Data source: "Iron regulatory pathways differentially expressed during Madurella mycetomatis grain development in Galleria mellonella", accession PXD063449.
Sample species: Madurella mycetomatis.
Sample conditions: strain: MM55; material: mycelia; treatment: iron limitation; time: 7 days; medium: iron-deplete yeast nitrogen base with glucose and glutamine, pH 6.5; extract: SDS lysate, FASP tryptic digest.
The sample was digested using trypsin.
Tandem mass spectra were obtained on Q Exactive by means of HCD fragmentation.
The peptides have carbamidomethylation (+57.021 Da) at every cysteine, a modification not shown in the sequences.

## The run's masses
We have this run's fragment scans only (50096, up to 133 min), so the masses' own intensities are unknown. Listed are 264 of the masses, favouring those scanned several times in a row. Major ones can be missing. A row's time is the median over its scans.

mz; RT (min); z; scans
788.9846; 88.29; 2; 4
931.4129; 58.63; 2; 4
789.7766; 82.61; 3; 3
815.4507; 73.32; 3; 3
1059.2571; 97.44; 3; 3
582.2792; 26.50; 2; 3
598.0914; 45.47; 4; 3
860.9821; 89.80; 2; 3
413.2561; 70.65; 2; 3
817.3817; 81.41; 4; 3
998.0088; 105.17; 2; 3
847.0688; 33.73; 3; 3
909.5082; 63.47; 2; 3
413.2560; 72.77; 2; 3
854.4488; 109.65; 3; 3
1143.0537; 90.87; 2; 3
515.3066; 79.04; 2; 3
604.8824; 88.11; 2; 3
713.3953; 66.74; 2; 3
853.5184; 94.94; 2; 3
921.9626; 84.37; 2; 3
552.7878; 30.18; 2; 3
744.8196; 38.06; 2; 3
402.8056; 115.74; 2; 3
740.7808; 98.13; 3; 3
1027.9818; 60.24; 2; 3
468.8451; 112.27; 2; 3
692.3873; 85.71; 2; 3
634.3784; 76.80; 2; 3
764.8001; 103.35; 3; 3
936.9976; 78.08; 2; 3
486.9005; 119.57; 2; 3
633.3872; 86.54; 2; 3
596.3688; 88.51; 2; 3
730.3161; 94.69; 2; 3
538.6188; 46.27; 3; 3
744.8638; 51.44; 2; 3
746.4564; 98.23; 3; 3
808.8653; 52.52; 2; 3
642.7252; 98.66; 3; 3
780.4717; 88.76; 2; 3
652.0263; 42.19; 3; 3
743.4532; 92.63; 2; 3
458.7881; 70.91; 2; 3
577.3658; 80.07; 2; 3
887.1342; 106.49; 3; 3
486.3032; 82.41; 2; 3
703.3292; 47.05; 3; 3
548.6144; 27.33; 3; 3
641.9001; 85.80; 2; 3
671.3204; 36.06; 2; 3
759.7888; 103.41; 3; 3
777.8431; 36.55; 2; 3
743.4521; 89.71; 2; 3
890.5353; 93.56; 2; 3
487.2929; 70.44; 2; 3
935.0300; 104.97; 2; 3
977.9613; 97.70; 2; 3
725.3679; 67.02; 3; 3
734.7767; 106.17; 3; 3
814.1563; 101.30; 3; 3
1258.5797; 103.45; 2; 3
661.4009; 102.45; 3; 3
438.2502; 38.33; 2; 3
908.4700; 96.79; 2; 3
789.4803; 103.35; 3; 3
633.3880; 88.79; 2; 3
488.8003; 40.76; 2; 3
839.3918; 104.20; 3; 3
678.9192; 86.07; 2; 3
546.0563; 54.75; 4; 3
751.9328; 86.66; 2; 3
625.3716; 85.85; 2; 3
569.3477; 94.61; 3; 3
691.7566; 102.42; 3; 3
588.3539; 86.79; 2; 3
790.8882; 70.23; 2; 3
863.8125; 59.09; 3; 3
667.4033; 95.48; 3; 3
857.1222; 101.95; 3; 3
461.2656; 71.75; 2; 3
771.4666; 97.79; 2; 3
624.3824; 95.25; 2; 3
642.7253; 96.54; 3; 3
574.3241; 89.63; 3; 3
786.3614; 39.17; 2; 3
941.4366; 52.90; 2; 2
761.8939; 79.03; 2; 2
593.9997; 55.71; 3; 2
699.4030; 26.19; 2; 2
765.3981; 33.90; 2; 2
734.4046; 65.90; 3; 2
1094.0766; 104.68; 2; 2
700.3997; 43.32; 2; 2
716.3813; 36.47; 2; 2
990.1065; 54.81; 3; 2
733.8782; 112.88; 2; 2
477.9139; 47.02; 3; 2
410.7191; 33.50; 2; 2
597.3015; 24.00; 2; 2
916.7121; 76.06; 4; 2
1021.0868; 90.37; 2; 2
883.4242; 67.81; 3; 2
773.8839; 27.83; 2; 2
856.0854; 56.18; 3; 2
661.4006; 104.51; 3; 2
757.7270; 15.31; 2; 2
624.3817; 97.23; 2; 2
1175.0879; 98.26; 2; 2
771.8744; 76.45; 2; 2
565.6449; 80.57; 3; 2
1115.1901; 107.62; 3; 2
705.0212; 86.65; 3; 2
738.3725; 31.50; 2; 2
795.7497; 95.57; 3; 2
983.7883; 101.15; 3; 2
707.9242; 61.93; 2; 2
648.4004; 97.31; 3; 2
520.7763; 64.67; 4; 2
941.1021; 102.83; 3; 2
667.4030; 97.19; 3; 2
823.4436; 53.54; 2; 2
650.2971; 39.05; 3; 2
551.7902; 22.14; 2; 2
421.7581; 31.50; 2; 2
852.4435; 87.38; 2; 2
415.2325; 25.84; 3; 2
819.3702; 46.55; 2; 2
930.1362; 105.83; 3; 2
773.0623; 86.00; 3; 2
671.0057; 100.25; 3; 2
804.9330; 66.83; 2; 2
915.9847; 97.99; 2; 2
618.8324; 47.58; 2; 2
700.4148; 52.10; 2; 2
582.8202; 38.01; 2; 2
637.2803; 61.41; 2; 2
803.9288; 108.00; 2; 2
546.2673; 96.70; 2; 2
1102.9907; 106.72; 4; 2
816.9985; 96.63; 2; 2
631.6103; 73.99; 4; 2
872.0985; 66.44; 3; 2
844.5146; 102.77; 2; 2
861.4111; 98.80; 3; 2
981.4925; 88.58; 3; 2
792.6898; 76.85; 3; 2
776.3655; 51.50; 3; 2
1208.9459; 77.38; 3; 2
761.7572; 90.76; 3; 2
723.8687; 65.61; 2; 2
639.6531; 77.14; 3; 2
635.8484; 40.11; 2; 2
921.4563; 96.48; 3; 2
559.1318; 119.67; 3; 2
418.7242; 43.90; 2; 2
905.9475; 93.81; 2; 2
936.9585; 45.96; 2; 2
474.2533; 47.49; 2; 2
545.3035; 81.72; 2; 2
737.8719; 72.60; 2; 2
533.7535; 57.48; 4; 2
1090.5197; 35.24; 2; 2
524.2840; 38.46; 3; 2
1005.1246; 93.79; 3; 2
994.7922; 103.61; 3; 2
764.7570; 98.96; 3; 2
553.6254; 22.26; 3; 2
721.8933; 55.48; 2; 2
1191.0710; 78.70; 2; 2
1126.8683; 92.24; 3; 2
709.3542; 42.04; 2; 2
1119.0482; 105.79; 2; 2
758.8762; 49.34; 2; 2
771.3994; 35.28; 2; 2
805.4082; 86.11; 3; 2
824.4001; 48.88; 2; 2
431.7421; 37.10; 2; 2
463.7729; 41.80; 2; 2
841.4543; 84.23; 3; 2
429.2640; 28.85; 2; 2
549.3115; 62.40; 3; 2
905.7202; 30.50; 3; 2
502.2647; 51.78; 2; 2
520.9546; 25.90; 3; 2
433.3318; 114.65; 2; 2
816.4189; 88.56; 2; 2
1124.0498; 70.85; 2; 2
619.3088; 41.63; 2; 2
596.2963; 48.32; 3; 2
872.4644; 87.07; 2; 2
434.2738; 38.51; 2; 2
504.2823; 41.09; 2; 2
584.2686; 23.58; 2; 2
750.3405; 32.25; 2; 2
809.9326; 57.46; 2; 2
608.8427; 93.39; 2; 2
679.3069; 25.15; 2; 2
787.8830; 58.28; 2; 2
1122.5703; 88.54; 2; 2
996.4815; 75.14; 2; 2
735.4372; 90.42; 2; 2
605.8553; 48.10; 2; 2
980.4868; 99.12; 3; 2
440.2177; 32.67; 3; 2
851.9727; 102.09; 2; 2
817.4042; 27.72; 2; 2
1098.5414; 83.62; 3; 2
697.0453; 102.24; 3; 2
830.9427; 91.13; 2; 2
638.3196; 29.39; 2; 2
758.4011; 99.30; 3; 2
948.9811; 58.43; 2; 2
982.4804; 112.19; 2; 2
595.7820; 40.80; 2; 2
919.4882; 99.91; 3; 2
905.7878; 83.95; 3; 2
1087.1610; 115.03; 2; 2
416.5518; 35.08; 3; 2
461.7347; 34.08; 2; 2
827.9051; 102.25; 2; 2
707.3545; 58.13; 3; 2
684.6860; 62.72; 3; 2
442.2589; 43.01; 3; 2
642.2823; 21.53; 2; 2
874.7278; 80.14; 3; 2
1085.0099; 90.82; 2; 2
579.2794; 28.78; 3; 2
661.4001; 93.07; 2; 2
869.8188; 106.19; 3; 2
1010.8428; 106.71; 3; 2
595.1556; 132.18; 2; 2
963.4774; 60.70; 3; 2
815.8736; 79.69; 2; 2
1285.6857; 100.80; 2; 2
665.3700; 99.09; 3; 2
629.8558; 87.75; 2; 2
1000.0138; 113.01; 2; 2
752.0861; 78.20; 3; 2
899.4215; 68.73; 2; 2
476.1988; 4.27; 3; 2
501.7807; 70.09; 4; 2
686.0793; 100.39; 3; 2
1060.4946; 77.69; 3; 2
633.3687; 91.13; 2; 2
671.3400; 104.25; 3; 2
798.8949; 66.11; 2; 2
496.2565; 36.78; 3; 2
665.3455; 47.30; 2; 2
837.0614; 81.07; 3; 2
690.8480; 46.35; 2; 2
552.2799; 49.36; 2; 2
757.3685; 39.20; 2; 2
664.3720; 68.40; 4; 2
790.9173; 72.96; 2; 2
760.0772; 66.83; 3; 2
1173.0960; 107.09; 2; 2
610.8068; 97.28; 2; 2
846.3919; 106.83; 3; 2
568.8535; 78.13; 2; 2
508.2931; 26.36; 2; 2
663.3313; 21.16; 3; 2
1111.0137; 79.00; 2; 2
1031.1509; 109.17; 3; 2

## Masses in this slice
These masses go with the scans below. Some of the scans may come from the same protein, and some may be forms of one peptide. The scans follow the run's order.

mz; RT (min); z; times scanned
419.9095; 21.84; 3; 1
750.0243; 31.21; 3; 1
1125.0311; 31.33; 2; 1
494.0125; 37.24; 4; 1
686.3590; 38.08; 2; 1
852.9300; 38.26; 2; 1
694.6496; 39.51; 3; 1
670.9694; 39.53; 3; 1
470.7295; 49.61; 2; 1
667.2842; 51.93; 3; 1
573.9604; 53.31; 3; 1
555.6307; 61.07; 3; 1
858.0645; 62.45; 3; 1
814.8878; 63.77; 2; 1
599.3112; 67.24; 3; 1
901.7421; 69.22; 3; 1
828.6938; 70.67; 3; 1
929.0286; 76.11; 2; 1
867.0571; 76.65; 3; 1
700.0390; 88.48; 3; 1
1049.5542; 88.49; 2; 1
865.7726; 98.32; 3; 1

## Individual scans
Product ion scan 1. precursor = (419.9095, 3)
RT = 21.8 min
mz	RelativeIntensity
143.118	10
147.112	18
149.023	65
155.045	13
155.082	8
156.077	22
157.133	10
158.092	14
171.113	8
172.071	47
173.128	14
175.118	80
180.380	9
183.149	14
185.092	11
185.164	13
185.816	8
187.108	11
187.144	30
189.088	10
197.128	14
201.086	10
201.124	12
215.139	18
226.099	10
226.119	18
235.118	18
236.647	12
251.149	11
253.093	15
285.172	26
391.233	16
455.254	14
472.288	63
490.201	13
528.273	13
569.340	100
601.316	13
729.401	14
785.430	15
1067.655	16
Peaks accounted for: -
Candidates, best first: no peptide assigned

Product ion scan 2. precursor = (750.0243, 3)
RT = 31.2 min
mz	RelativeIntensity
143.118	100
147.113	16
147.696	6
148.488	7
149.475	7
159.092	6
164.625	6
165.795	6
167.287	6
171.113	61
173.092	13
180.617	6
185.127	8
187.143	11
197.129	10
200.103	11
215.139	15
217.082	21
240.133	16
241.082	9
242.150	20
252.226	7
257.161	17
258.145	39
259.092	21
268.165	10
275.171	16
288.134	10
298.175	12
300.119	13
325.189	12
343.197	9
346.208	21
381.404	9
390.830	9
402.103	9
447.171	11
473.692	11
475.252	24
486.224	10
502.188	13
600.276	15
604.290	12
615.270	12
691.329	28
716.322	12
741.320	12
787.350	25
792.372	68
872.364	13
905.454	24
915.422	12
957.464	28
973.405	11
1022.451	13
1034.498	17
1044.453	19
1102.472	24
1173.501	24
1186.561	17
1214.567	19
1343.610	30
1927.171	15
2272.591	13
Peaks accounted for: 143.118 is a2; 147.113 is y1; 171.113 is b2; 173.092 is AT internal; 185.127 is LA internal; 187.143 is TL-28 internal; 197.129 is TL-18 internal; 200.103 is AQ internal; 215.139 is TL internal; 217.082 is SE internal; 241.082 is EE-18 internal; 242.150 is b3; 257.161 is y2-18; 258.145 is y2-17; 259.092 is EE internal; 275.171 is y2; 325.189 is b4-18; 343.197 is b4; 346.208 is y3; 447.171 is TSEE internal; 475.252 is y4; 502.188 is DRDD internal; 604.290 is y5; 691.329 is y6; 792.372 is y7; 905.454 is y8; 957.464 is b9; 1034.498 is y9; 1214.567 is b11; 1343.610 is b12
Candidates, best first:
1. GLATLDRDDQEEITSEEAQK | very strong
Source protein: Eukaryotic translation initiation factor 3 subunit M (MMYC01_205045, A0A175W2W9)

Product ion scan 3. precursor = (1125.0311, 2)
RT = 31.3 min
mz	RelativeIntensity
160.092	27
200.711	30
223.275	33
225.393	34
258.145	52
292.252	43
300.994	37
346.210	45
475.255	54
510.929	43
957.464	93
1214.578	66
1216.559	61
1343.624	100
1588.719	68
Peaks accounted for: 258.145 is y2-17; 346.210 is y3; 475.255 is y4; 957.464 is b9; 1214.578 is b11; 1343.624 is b12
Candidates, best first:
1. GLATLDRDDQEEITSEEAQK with an M+1 precursor | strong
Source protein: Eukaryotic translation initiation factor 3 subunit M (MMYC01_205045, A0A175W2W9)

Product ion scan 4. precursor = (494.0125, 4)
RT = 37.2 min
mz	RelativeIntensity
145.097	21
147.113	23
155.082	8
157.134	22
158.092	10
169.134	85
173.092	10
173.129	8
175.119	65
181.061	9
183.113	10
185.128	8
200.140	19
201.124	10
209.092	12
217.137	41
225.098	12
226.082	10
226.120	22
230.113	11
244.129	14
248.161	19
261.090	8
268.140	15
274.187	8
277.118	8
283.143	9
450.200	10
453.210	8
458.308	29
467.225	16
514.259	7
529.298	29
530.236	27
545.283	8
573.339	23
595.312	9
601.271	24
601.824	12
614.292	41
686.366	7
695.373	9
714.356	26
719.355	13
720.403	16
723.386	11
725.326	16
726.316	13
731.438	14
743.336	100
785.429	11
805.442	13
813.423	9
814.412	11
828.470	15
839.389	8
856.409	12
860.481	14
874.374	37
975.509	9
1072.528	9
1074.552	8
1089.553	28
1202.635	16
Peaks accounted for: 145.097 is a2; 147.113 is y1; 155.082 is b2-18; 173.092 is b2; 248.161 is y2; 283.143 is b3-18; 545.283 is y9^2; 601.824 is y10^2; 723.386 is y12^2; 731.438 is y6; 860.481 is y7; 975.509 is y8; 1072.528 is y9-17; 1089.553 is y9; 1202.635 is y10
Candidates, best first:
1. ATQNLDKLNDELRDVTK | very strong
Source protein: Protein transport protein SEC22 (MMYC01_201437, A0A175W659)

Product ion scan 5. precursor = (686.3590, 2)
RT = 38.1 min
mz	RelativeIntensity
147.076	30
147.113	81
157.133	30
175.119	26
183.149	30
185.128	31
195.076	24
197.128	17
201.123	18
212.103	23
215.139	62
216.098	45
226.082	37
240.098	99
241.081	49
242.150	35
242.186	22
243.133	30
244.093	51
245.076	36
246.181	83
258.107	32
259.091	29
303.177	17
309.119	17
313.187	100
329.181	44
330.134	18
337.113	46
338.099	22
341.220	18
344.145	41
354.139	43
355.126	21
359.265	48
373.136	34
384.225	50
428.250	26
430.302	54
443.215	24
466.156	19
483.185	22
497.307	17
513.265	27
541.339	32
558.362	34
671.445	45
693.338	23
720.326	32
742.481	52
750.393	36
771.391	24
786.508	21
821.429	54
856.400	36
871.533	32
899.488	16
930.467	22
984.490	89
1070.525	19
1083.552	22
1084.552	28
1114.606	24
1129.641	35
Peaks accounted for: 147.113 is y1; 240.098 is b2-18; 241.081 is b2-17; 246.181 is y2; 258.107 is b2; 313.187 is ALQ internal; 354.139 is b3-18; 355.126 is b3-17; 359.265 is y3; 373.136 is NEE internal; 384.225 is ALQA internal; 430.302 is y4; 443.215 is EEAL internal; 483.185 is b4-18; 541.339 is y5-17; 558.362 is y5; 671.445 is y6; 742.481 is y7; 871.533 is y8; 1114.606 is y10
Candidates, best first:
1. EQNEEALQAIVK | very strong
Source protein: Eukaryotic translation initiation factor 3 subunit M (MMYC01_205045, A0A175W2W9)
Likely interfering peptide: IEEELGDNAVYAGENFRK/3 at m/z 685.33, with 243.133 is b2; 750.393 is y6; 821.429 is y7; 984.490 is y8; 1083.552 is y9

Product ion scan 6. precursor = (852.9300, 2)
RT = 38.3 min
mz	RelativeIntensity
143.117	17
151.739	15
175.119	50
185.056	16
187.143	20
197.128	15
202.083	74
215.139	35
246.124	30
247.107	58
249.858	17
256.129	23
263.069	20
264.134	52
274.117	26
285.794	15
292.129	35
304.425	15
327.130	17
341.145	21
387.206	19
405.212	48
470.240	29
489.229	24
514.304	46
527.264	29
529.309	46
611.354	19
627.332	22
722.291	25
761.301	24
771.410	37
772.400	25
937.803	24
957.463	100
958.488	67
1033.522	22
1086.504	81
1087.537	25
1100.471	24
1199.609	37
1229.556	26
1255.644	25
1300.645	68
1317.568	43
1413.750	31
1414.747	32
Peaks accounted for: 175.119 is y1; 187.143 is LT-28 internal; 197.128 is LT-18 internal; 215.139 is LT internal; 256.129 is PSA internal; 264.134 is a2; 274.117 is b2-18; 292.129 is b2; 387.206 is b3-18; 405.212 is b3; 470.240 is y9-18^2; 489.229 is b4-17; 529.309 is y5; 771.410 is y7; 957.463 is y9; 1086.504 is y10; 1199.609 is y11; 1300.645 is y12
Candidates, best first:
1. QYLTLEGEQNPSAVR | very strong
Source protein: Mitochondrial thiamine pyrophosphate carrier 1 (MMYC01_210191, A0A175VN39)

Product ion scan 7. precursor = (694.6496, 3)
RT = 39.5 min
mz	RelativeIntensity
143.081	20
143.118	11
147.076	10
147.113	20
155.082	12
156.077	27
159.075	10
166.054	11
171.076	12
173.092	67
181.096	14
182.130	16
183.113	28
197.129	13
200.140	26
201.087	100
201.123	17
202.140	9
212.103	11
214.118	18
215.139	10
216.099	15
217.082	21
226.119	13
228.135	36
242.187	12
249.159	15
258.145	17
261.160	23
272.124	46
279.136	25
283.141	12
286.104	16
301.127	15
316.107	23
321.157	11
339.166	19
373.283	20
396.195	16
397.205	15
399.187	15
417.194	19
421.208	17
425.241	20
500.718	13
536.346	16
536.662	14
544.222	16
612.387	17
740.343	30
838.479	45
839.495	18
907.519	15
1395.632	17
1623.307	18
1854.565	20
Peaks accounted for: 147.113 is y1; 173.092 is a2; 201.087 is b2; 214.118 is AAA internal; 242.187 is y2-18; 272.124 is b3; 373.283 is y3; 396.195 is b5-18; 536.346 is y4; 907.519 is y7; 1395.632 is y11
Candidates, best first:
1. AEAAAESGDDEEAYHYLIK | strong
Source protein: Eukaryotic translation initiation factor 3 subunit M (MMYC01_205045, A0A175W2W9)

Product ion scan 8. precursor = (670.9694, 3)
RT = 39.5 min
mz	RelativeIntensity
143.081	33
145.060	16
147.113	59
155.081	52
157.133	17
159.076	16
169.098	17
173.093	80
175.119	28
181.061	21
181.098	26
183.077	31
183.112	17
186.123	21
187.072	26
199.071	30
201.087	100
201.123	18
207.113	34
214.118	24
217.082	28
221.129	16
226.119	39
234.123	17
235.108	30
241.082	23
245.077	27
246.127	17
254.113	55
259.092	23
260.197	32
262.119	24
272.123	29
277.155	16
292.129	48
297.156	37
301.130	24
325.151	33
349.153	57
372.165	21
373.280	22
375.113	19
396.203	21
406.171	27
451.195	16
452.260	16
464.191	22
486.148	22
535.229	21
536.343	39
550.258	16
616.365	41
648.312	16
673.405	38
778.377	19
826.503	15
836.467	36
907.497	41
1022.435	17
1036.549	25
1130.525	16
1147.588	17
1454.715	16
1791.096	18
Against scan 7, the neutral mass is about 71.04 Da lighter. Shared peaks include scan 7's y1, y3 and y4. Shifted by that mass: scan 7's b3 to 201.087 (b2 here), y7 to 836.467 (y6 here).
Peaks accounted for: 147.113 is y1; 173.093 is a2; 183.077 is b2-18; 201.087 is b2; 214.118 is AAA internal; 254.113 is b3-18; 260.197 is y2; 272.123 is b3; 325.151 is b4-18; 372.165 is AYH internal; 373.280 is y3; 375.113 is SGDD internal; 464.191 is YHY internal; 535.229 is AYHY internal; 536.343 is y4; 673.405 is y5; 836.467 is y6; 907.497 is y7; 1036.549 is y8; 1147.588 is y9-18
Candidates, best first:
1. EAAAESGDDEEAYHYLIK | very strong
Source protein: Eukaryotic translation initiation factor 3 subunit M (MMYC01_205045, A0A175W2W9)

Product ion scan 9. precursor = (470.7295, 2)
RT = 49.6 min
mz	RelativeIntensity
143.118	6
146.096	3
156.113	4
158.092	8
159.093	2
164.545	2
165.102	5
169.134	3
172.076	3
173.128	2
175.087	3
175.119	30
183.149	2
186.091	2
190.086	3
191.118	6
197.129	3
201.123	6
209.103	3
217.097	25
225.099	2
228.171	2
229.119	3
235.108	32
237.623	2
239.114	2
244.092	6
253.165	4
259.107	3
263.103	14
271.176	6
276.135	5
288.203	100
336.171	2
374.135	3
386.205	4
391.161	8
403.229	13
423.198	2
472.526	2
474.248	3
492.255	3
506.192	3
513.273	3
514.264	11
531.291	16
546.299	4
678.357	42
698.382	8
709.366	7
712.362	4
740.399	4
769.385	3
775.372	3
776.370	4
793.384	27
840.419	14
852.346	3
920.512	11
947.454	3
Peaks accounted for: 158.092 is y1-17; 175.119 is y1; 201.123 is DL-28 internal; 229.119 is DL internal; 235.108 is a2; 244.092 is QD internal; 263.103 is b2; 271.176 is y2-17; 276.135 is FQ internal; 288.203 is y2; 386.205 is y3-17; 391.161 is DFQ internal; 403.229 is y3; 506.192 is DFQD internal; 513.273 is y4-18; 514.264 is y4-17; 531.291 is y4; 678.357 is y5; 775.372 is y6-18; 793.384 is y6
Candidates, best first:
1. FDFQDLR | very strong
Source protein: Eukaryotic translation initiation factor 3 subunit M (MMYC01_205045, A0A175W2W9)

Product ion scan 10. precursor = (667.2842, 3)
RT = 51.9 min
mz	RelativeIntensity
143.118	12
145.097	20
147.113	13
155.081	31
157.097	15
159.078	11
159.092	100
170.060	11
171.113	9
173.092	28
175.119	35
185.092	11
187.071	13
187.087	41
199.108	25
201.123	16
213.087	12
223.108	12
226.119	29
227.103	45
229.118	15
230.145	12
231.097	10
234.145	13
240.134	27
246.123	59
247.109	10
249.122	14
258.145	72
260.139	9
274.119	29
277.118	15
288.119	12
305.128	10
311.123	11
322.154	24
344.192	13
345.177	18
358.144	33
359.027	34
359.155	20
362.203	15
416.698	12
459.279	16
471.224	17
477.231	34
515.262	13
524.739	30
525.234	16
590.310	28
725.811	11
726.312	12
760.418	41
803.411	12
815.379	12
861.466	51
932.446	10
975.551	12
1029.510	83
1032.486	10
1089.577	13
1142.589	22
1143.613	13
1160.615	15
Peaks accounted for: 159.092 is imm(W); 175.119 is y1; 230.145 is y3^2; 246.123 is a2; 274.119 is b2; 416.698 is y6^2; 459.279 is y3; 524.739 is y8^2; 725.811 is y11^2; 726.312 is y11^2 M+1
Candidates, best first:
1. SWFETWDTDEEDQRR | weak
Source protein: Eukaryotic translation initiation factor 3 subunit M (MMYC01_205045, A0A175W2W9), if the peptide is right

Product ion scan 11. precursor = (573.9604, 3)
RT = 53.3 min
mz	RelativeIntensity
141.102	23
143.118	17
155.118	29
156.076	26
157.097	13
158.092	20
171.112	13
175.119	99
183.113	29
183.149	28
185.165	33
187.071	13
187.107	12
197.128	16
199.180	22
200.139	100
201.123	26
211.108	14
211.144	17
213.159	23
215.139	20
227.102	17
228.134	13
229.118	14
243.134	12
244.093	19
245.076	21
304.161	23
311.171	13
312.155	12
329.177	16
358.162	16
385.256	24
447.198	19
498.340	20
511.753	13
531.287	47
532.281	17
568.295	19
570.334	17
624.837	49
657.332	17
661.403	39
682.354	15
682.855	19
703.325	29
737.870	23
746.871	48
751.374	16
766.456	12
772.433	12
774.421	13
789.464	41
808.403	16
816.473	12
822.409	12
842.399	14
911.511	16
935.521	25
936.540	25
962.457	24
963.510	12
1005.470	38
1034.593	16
Peaks accounted for: 158.092 is y1-17; 175.119 is y1; 200.139 is a2; 211.108 is b2-17; 228.134 is b2; 304.161 is y2; 358.162 is IED internal; 511.753 is y8^2; 531.287 is y4; 568.295 is y9^2; 624.837 is y10^2; 682.354 is y11^2; 682.855 is y11^2 M+1; 737.870 is y12-18^2; 746.871 is y12^2; 1005.470 is y8-17
Candidates, best first:
1. NIEDLLYRGDNLER | very strong
Source protein: Protein transport protein SEC22 (MMYC01_201437, A0A175W659)

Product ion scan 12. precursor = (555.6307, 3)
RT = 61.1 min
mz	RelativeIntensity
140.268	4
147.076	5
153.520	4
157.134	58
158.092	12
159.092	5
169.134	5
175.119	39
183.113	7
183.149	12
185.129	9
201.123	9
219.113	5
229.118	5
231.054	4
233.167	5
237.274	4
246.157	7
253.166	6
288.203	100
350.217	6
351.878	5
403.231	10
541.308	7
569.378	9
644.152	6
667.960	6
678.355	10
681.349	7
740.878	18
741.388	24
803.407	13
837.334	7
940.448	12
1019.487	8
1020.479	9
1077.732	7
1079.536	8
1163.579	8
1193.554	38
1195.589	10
Against scan 9, the neutral mass is about 724.43 Da heavier. Shared peaks include that scan's y1, y2, y3 and y5.
Peaks accounted for: 157.134 is a2; 158.092 is y1-17; 175.119 is y1; 183.113 is IS-18 internal; 185.129 is b2; 201.123 is IS internal; 229.118 is DL internal; 288.203 is y2; 403.231 is y3; 678.355 is y5; 740.878 is y12^2; 940.448 is y7; 1079.536 is y8-17
Candidates, best first:
1. AISSPIRFDFQDLR | strong
Source protein: Eukaryotic translation initiation factor 3 subunit M (MMYC01_205045, A0A175W2W9)

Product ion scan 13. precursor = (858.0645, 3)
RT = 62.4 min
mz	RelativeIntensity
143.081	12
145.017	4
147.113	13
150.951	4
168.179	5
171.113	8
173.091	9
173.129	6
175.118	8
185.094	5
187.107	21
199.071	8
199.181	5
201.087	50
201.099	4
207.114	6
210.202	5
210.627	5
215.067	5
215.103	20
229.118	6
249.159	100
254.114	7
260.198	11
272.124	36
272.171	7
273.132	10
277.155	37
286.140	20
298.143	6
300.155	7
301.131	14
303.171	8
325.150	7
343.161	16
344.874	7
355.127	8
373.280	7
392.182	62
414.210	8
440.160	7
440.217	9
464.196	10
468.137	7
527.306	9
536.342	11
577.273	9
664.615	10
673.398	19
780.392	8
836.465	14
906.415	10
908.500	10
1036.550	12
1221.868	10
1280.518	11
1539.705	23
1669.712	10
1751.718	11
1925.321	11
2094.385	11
Compared with scan 7, the neutral mass is about 490.24 Da heavier. Shared peaks include that scan's y1, y3 and y4.
Peaks accounted for: 147.113 is y1; 249.159 is a2; 254.114 is AEA-18 internal; 260.198 is y2; 272.124 is AEA internal; 277.155 is b2; 286.140 is DVA internal; 300.155 is VAE internal; 343.161 is AEAA internal; 373.280 is y3; 392.182 is b3; 414.210 is HYL internal; 464.196 is YHY internal; 536.342 is y4; 577.273 is YHYL internal; 673.398 is y5; 836.465 is y6; 1036.550 is y8; 1539.705 is y13
Candidates, best first:
1. YIDVAEAAAESGDDEEAYHYLIK | strong
Source protein: Eukaryotic translation initiation factor 3 subunit M (MMYC01_205045, A0A175W2W9)

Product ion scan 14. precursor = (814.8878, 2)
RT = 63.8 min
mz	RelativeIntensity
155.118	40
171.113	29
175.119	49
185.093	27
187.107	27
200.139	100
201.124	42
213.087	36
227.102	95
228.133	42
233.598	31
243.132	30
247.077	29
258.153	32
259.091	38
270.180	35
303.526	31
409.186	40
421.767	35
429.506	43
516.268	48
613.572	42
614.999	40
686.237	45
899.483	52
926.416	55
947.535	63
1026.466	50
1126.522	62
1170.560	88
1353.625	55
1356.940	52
Peaks accounted for: -
Candidates, best first: unassigned

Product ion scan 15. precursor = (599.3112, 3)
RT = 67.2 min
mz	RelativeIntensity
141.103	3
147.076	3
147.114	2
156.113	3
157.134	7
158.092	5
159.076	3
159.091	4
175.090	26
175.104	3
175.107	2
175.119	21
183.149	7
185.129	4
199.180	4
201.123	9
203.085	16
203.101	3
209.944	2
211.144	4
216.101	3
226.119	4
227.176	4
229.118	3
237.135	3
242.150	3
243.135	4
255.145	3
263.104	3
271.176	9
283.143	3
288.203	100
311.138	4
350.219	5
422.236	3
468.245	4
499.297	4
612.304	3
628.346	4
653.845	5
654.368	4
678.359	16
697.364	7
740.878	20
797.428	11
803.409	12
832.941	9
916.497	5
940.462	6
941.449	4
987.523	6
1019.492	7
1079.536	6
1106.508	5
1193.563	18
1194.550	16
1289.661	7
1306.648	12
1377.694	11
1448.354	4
Compared with scan 12, the neutral mass is about 131.04 Da heavier. Recurring here: scan 12's y1, y2, y5, y7 and y12^2.
Peaks accounted for: 157.134 is AI-28 internal; 158.092 is y1-17; 175.090 is a2; 175.119 is y1; 183.149 is PI-28 internal; 185.129 is AI internal; 201.123 is IS internal; 203.085 is b2; 211.144 is PI internal; 229.118 is DL internal; 263.104 is FD internal; 271.176 is y2-17; 288.203 is y2; 653.845 is y10^2; 678.359 is y5; 697.364 is b12^2; 740.878 is y12^2; 797.428 is y13^2; 832.941 is y14^2; 940.462 is y7; 1079.536 is y8-17; 1289.661 is y10-17
Candidates, best first:
1. MAISSPIRFDFQDLR | very strong
Source protein: Eukaryotic translation initiation factor 3 subunit M (MMYC01_205045, A0A175W2W9)

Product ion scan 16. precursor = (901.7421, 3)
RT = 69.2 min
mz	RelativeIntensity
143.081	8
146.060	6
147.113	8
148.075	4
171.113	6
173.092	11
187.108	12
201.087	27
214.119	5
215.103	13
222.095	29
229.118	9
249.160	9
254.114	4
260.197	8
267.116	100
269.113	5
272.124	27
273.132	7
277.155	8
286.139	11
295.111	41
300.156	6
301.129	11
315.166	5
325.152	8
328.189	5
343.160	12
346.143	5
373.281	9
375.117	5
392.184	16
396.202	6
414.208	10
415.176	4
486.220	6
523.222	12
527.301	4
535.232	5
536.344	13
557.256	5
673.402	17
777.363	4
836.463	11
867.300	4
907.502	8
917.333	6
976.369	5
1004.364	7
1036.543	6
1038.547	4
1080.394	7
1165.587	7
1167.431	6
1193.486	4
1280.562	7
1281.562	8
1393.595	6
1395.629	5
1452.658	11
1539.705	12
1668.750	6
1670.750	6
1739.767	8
Compared with scan 13, the neutral mass is about 131.03 Da heavier. Shared peaks include that scan's y1, y2, y3, y4, y5, y6, y8 and y13. Moved by the same mass: that scan's b3 to 523.222 (b4 here).
Peaks accounted for: 143.081 is AA internal; 147.113 is y1; 171.113 is VA internal; 173.092 is AE-28 internal; 187.108 is DV-28 internal; 201.087 is AE internal; 214.119 is AAA internal; 215.103 is DV internal; 229.118 is ID internal; 249.160 is YI-28 internal; 254.114 is AEA-18 internal; 260.197 is y2; 267.116 is a2; 272.124 is AEA internal; 273.132 is YH-28 internal; 277.155 is YI internal; 286.139 is DVA internal; 295.111 is b2; 300.156 is VAE internal; 301.129 is YH internal; 343.160 is AEAA internal; 373.281 is y3; 375.117 is SGDD internal; 392.184 is YID internal; 523.222 is b4; 527.301 is HYLI internal; 535.232 is AYHY internal; 536.344 is y4; 673.402 is y5; 836.463 is y6; 907.502 is y7; 1036.543 is y8; 1165.587 is y9; 1395.629 is y11; 1452.658 is y12; 1539.705 is y13; 1668.750 is y14; 1739.767 is y15
Candidates, best first:
1. MYIDVAEAAAESGDDEEAYHYLIK | very strong
Source protein: Eukaryotic translation initiation factor 3 subunit M (MMYC01_205045, A0A175W2W9)

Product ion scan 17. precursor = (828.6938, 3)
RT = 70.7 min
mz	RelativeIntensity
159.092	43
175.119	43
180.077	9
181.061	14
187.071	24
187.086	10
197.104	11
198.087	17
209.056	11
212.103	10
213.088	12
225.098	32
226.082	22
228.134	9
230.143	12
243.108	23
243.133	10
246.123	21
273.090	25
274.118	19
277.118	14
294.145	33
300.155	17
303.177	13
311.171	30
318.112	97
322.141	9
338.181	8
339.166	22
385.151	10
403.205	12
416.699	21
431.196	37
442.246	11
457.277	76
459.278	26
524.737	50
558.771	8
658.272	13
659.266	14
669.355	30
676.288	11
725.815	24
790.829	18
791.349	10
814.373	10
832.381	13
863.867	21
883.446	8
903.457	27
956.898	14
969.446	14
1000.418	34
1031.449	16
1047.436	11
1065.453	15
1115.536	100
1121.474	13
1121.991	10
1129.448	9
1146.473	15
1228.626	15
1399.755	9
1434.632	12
Peaks accounted for: 159.092 is imm(W); 175.119 is y1; 225.098 is b2-18; 226.082 is b2-17; 230.143 is y3^2; 243.108 is b2; 338.181 is b3-18; 339.166 is b3-17; 416.699 is y6^2; 442.246 is y3-17; 459.278 is y3; 524.737 is y8^2; 725.815 is y11^2; 814.373 is y6-18; 832.381 is y6; 863.867 is y13^2; 956.898 is y14^2; 1000.418 is y15^2; 1031.449 is y8-17; 1121.474 is y17^2; 1146.473 is y9-17
Candidates, best first:
1. QNLESWFETWDTDEEDQRR | very strong
Source protein: Eukaryotic translation initiation factor 3 subunit M (MMYC01_205045, A0A175W2W9)

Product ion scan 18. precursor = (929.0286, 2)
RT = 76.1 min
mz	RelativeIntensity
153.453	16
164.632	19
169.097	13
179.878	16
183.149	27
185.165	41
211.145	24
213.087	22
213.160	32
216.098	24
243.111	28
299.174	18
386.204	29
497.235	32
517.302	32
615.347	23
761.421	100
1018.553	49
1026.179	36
Peaks accounted for: 185.165 is a2; 213.160 is b2; 216.098 is TN internal; 243.111 is NQ internal; 386.204 is y3-18; 517.302 is y4; 761.421 is y6; 1018.553 is y9
Candidates, best first:
1. IVTNQGILGLSPFLQEK | strong
Source protein: Uncharacterized protein (MMYC01_206941, A0A175VZT2)

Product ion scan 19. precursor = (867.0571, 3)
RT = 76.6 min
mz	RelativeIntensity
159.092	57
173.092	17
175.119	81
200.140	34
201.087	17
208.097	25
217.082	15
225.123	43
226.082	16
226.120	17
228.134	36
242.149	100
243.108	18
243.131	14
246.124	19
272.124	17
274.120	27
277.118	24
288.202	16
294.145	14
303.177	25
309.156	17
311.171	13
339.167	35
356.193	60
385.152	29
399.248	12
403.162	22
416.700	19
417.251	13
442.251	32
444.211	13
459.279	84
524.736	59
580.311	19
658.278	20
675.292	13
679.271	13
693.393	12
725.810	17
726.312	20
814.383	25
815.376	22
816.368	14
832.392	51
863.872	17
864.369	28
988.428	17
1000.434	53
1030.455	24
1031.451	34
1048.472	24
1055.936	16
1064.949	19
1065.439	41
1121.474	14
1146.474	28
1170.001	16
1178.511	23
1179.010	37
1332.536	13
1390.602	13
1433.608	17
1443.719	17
Peaks accounted for: 159.092 is imm(W); 175.119 is y1; 200.140 is NL-28 internal; 217.082 is ES internal; 225.123 is b2-17; 228.134 is NL internal; 242.149 is b2; 243.108 is QN internal; 246.124 is SW-28 internal; 274.120 is SW internal; 277.118 is FE internal; 339.167 is b3-17; 356.193 is b3; 385.152 is ESW-18 internal; 403.162 is ESW internal; 416.700 is y6^2; 442.251 is y3-17; 444.211 is NLES internal; 459.279 is y3; 524.736 is y8^2; 580.311 is b5-18; 675.292 is y10^2; 725.810 is y11^2; 726.312 is y11^2 M+1; 814.383 is y6-18; 815.376 is y6-17; 832.392 is y6; 863.872 is y13^2; 864.369 is y13^2 M+1; 1000.434 is y15^2; 1030.455 is y8-18; 1031.451 is y8-17; 1048.472 is y8; 1055.936 is y16-18^2; 1064.949 is y16^2; 1121.474 is y17^2; 1146.474 is y9-17; 1170.001 is y18-17^2; 1178.511 is y18^2; 1179.010 is y18^2 M+1; 1332.536 is y10-17; 1433.608 is y11-17
Candidates, best first:
1. LQNLESWFETWDTDEEDQRR with an M+2 precursor | very strong
Source protein: Eukaryotic translation initiation factor 3 subunit M (MMYC01_205045, A0A175W2W9)

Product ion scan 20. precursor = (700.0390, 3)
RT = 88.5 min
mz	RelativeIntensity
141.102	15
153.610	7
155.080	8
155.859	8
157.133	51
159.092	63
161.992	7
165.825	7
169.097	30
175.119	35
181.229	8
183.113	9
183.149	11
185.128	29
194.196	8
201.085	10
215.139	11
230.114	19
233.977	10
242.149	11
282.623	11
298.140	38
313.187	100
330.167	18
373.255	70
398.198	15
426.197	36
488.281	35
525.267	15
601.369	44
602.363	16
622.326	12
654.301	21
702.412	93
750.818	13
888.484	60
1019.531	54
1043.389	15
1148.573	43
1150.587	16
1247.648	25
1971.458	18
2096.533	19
Peaks accounted for: 141.102 is PA-28 internal; 157.133 is a2; 159.092 is imm(W); 169.097 is PA internal; 175.119 is y1; 185.128 is b2; 201.085 is AE internal; 215.139 is TI internal; 242.149 is LQ internal; 298.140 is PAE internal; 313.187 is b3; 330.167 is TID internal; 373.255 is y3; 426.197 is PAEQ internal; 488.281 is y4; 525.267 is PAEQV internal; 601.369 is y5; 702.412 is y6; 888.484 is y7; 1019.531 is y8; 1148.573 is y9; 1247.648 is y10
Candidates, best first:
1. ALQIPAEQVEMWTIDVVR | very strong
Source protein: Eukaryotic translation initiation factor 3 subunit M (MMYC01_205045, A0A175W2W9)

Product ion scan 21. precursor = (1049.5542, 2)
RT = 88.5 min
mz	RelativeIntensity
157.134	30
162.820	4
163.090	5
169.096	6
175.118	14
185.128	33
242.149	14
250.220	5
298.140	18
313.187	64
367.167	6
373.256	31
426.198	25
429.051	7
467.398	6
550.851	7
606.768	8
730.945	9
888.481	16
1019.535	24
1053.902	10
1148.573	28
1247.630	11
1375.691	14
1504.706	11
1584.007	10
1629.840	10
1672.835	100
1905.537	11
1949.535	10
Same neutral mass as scan 20, at another charge and at about the same time. Recurring here: scan 20's b2, b3, y1, y3, y7, y8, y9 and y10.
Peaks accounted for: 157.134 is a2; 169.096 is PA internal; 175.118 is y1; 185.128 is b2; 242.149 is LQ internal; 298.140 is PAE internal; 313.187 is b3; 373.256 is y3; 426.198 is PAEQ internal; 888.481 is y7; 1019.535 is y8; 1148.573 is y9; 1247.630 is y10; 1375.691 is y11; 1672.835 is y14
Candidates, best first:
1. ALQIPAEQVEMWTIDVVR | very strong
Source protein: Eukaryotic translation initiation factor 3 subunit M (MMYC01_205045, A0A175W2W9)

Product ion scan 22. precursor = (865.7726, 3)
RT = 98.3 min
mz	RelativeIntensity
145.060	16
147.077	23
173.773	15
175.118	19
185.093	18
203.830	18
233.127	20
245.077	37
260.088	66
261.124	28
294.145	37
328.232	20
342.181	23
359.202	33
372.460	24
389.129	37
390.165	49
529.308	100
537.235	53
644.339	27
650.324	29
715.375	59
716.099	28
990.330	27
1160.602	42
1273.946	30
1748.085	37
Peaks accounted for: -
Candidates, best first: no reliable match

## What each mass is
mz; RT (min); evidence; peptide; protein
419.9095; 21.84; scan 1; unknown; -
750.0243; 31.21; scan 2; GLATLDRDDQEEITSEEAQK; Eukaryotic translation initiation factor 3 subunit M (A0A175W2W9)
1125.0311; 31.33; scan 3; GLATLDRDDQEEITSEEAQK with an M+1 precursor; Eukaryotic translation initiation factor 3 subunit M (A0A175W2W9)
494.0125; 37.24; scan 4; ATQNLDKLNDELRDVTK; Protein transport protein SEC22 (A0A175W659)
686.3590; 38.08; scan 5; EQNEEALQAIVK; Eukaryotic translation initiation factor 3 subunit M (A0A175W2W9)
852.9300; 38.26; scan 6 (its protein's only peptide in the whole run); QYLTLEGEQNPSAVR; Mitochondrial thiamine pyrophosphate carrier 1 (A0A175VN39) (rests on one peptide)
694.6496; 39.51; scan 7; AEAAAESGDDEEAYHYLIK; Eukaryotic translation initiation factor 3 subunit M (A0A175W2W9)
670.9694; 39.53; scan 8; EAAAESGDDEEAYHYLIK; Eukaryotic translation initiation factor 3 subunit M (A0A175W2W9)
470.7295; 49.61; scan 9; FDFQDLR; Eukaryotic translation initiation factor 3 subunit M (A0A175W2W9)
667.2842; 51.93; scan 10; SWFETWDTDEEDQRR (uncertain); Eukaryotic translation initiation factor 3 subunit M (A0A175W2W9), if the peptide is right
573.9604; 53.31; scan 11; NIEDLLYRGDNLER; Protein transport protein SEC22 (A0A175W659)
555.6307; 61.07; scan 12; AISSPIRFDFQDLR; Eukaryotic translation initiation factor 3 subunit M (A0A175W2W9)
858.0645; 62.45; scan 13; YIDVAEAAAESGDDEEAYHYLIK; Eukaryotic translation initiation factor 3 subunit M (A0A175W2W9)
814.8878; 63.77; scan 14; unknown; -
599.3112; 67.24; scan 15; MAISSPIRFDFQDLR; Eukaryotic translation initiation factor 3 subunit M (A0A175W2W9)
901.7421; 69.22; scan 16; MYIDVAEAAAESGDDEEAYHYLIK; Eukaryotic translation initiation factor 3 subunit M (A0A175W2W9)
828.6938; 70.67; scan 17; QNLESWFETWDTDEEDQRR; Eukaryotic translation initiation factor 3 subunit M (A0A175W2W9)
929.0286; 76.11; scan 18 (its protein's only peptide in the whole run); IVTNQGILGLSPFLQEK; Uncharacterized protein (A0A175VZT2) (rests on one peptide)
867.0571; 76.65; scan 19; LQNLESWFETWDTDEEDQRR with an M+2 precursor; Eukaryotic translation initiation factor 3 subunit M (A0A175W2W9)
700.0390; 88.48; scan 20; ALQIPAEQVEMWTIDVVR; Eukaryotic translation initiation factor 3 subunit M (A0A175W2W9)
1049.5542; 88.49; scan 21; ALQIPAEQVEMWTIDVVR; Eukaryotic translation initiation factor 3 subunit M (A0A175W2W9)
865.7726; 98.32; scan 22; unknown; -

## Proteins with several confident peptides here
- Scans 2, 3, 5, 7, 8, 9, 12, 13, 15, 16, 17, 19, 20 and 21: 12 peptides of Eukaryotic translation initiation factor 3 subunit M (MMYC01_205045, A0A175W2W9). These scans cover residues 145-156, 254-317, 325-339 and 419-436 of its 514 residues. Scan 10 may belong here too.
- Scans 4 and 11: 2 peptides of Protein transport protein SEC22 (MMYC01_201437, A0A175W659). These scans cover residues 131-147 and 152-165 of its 215 residues.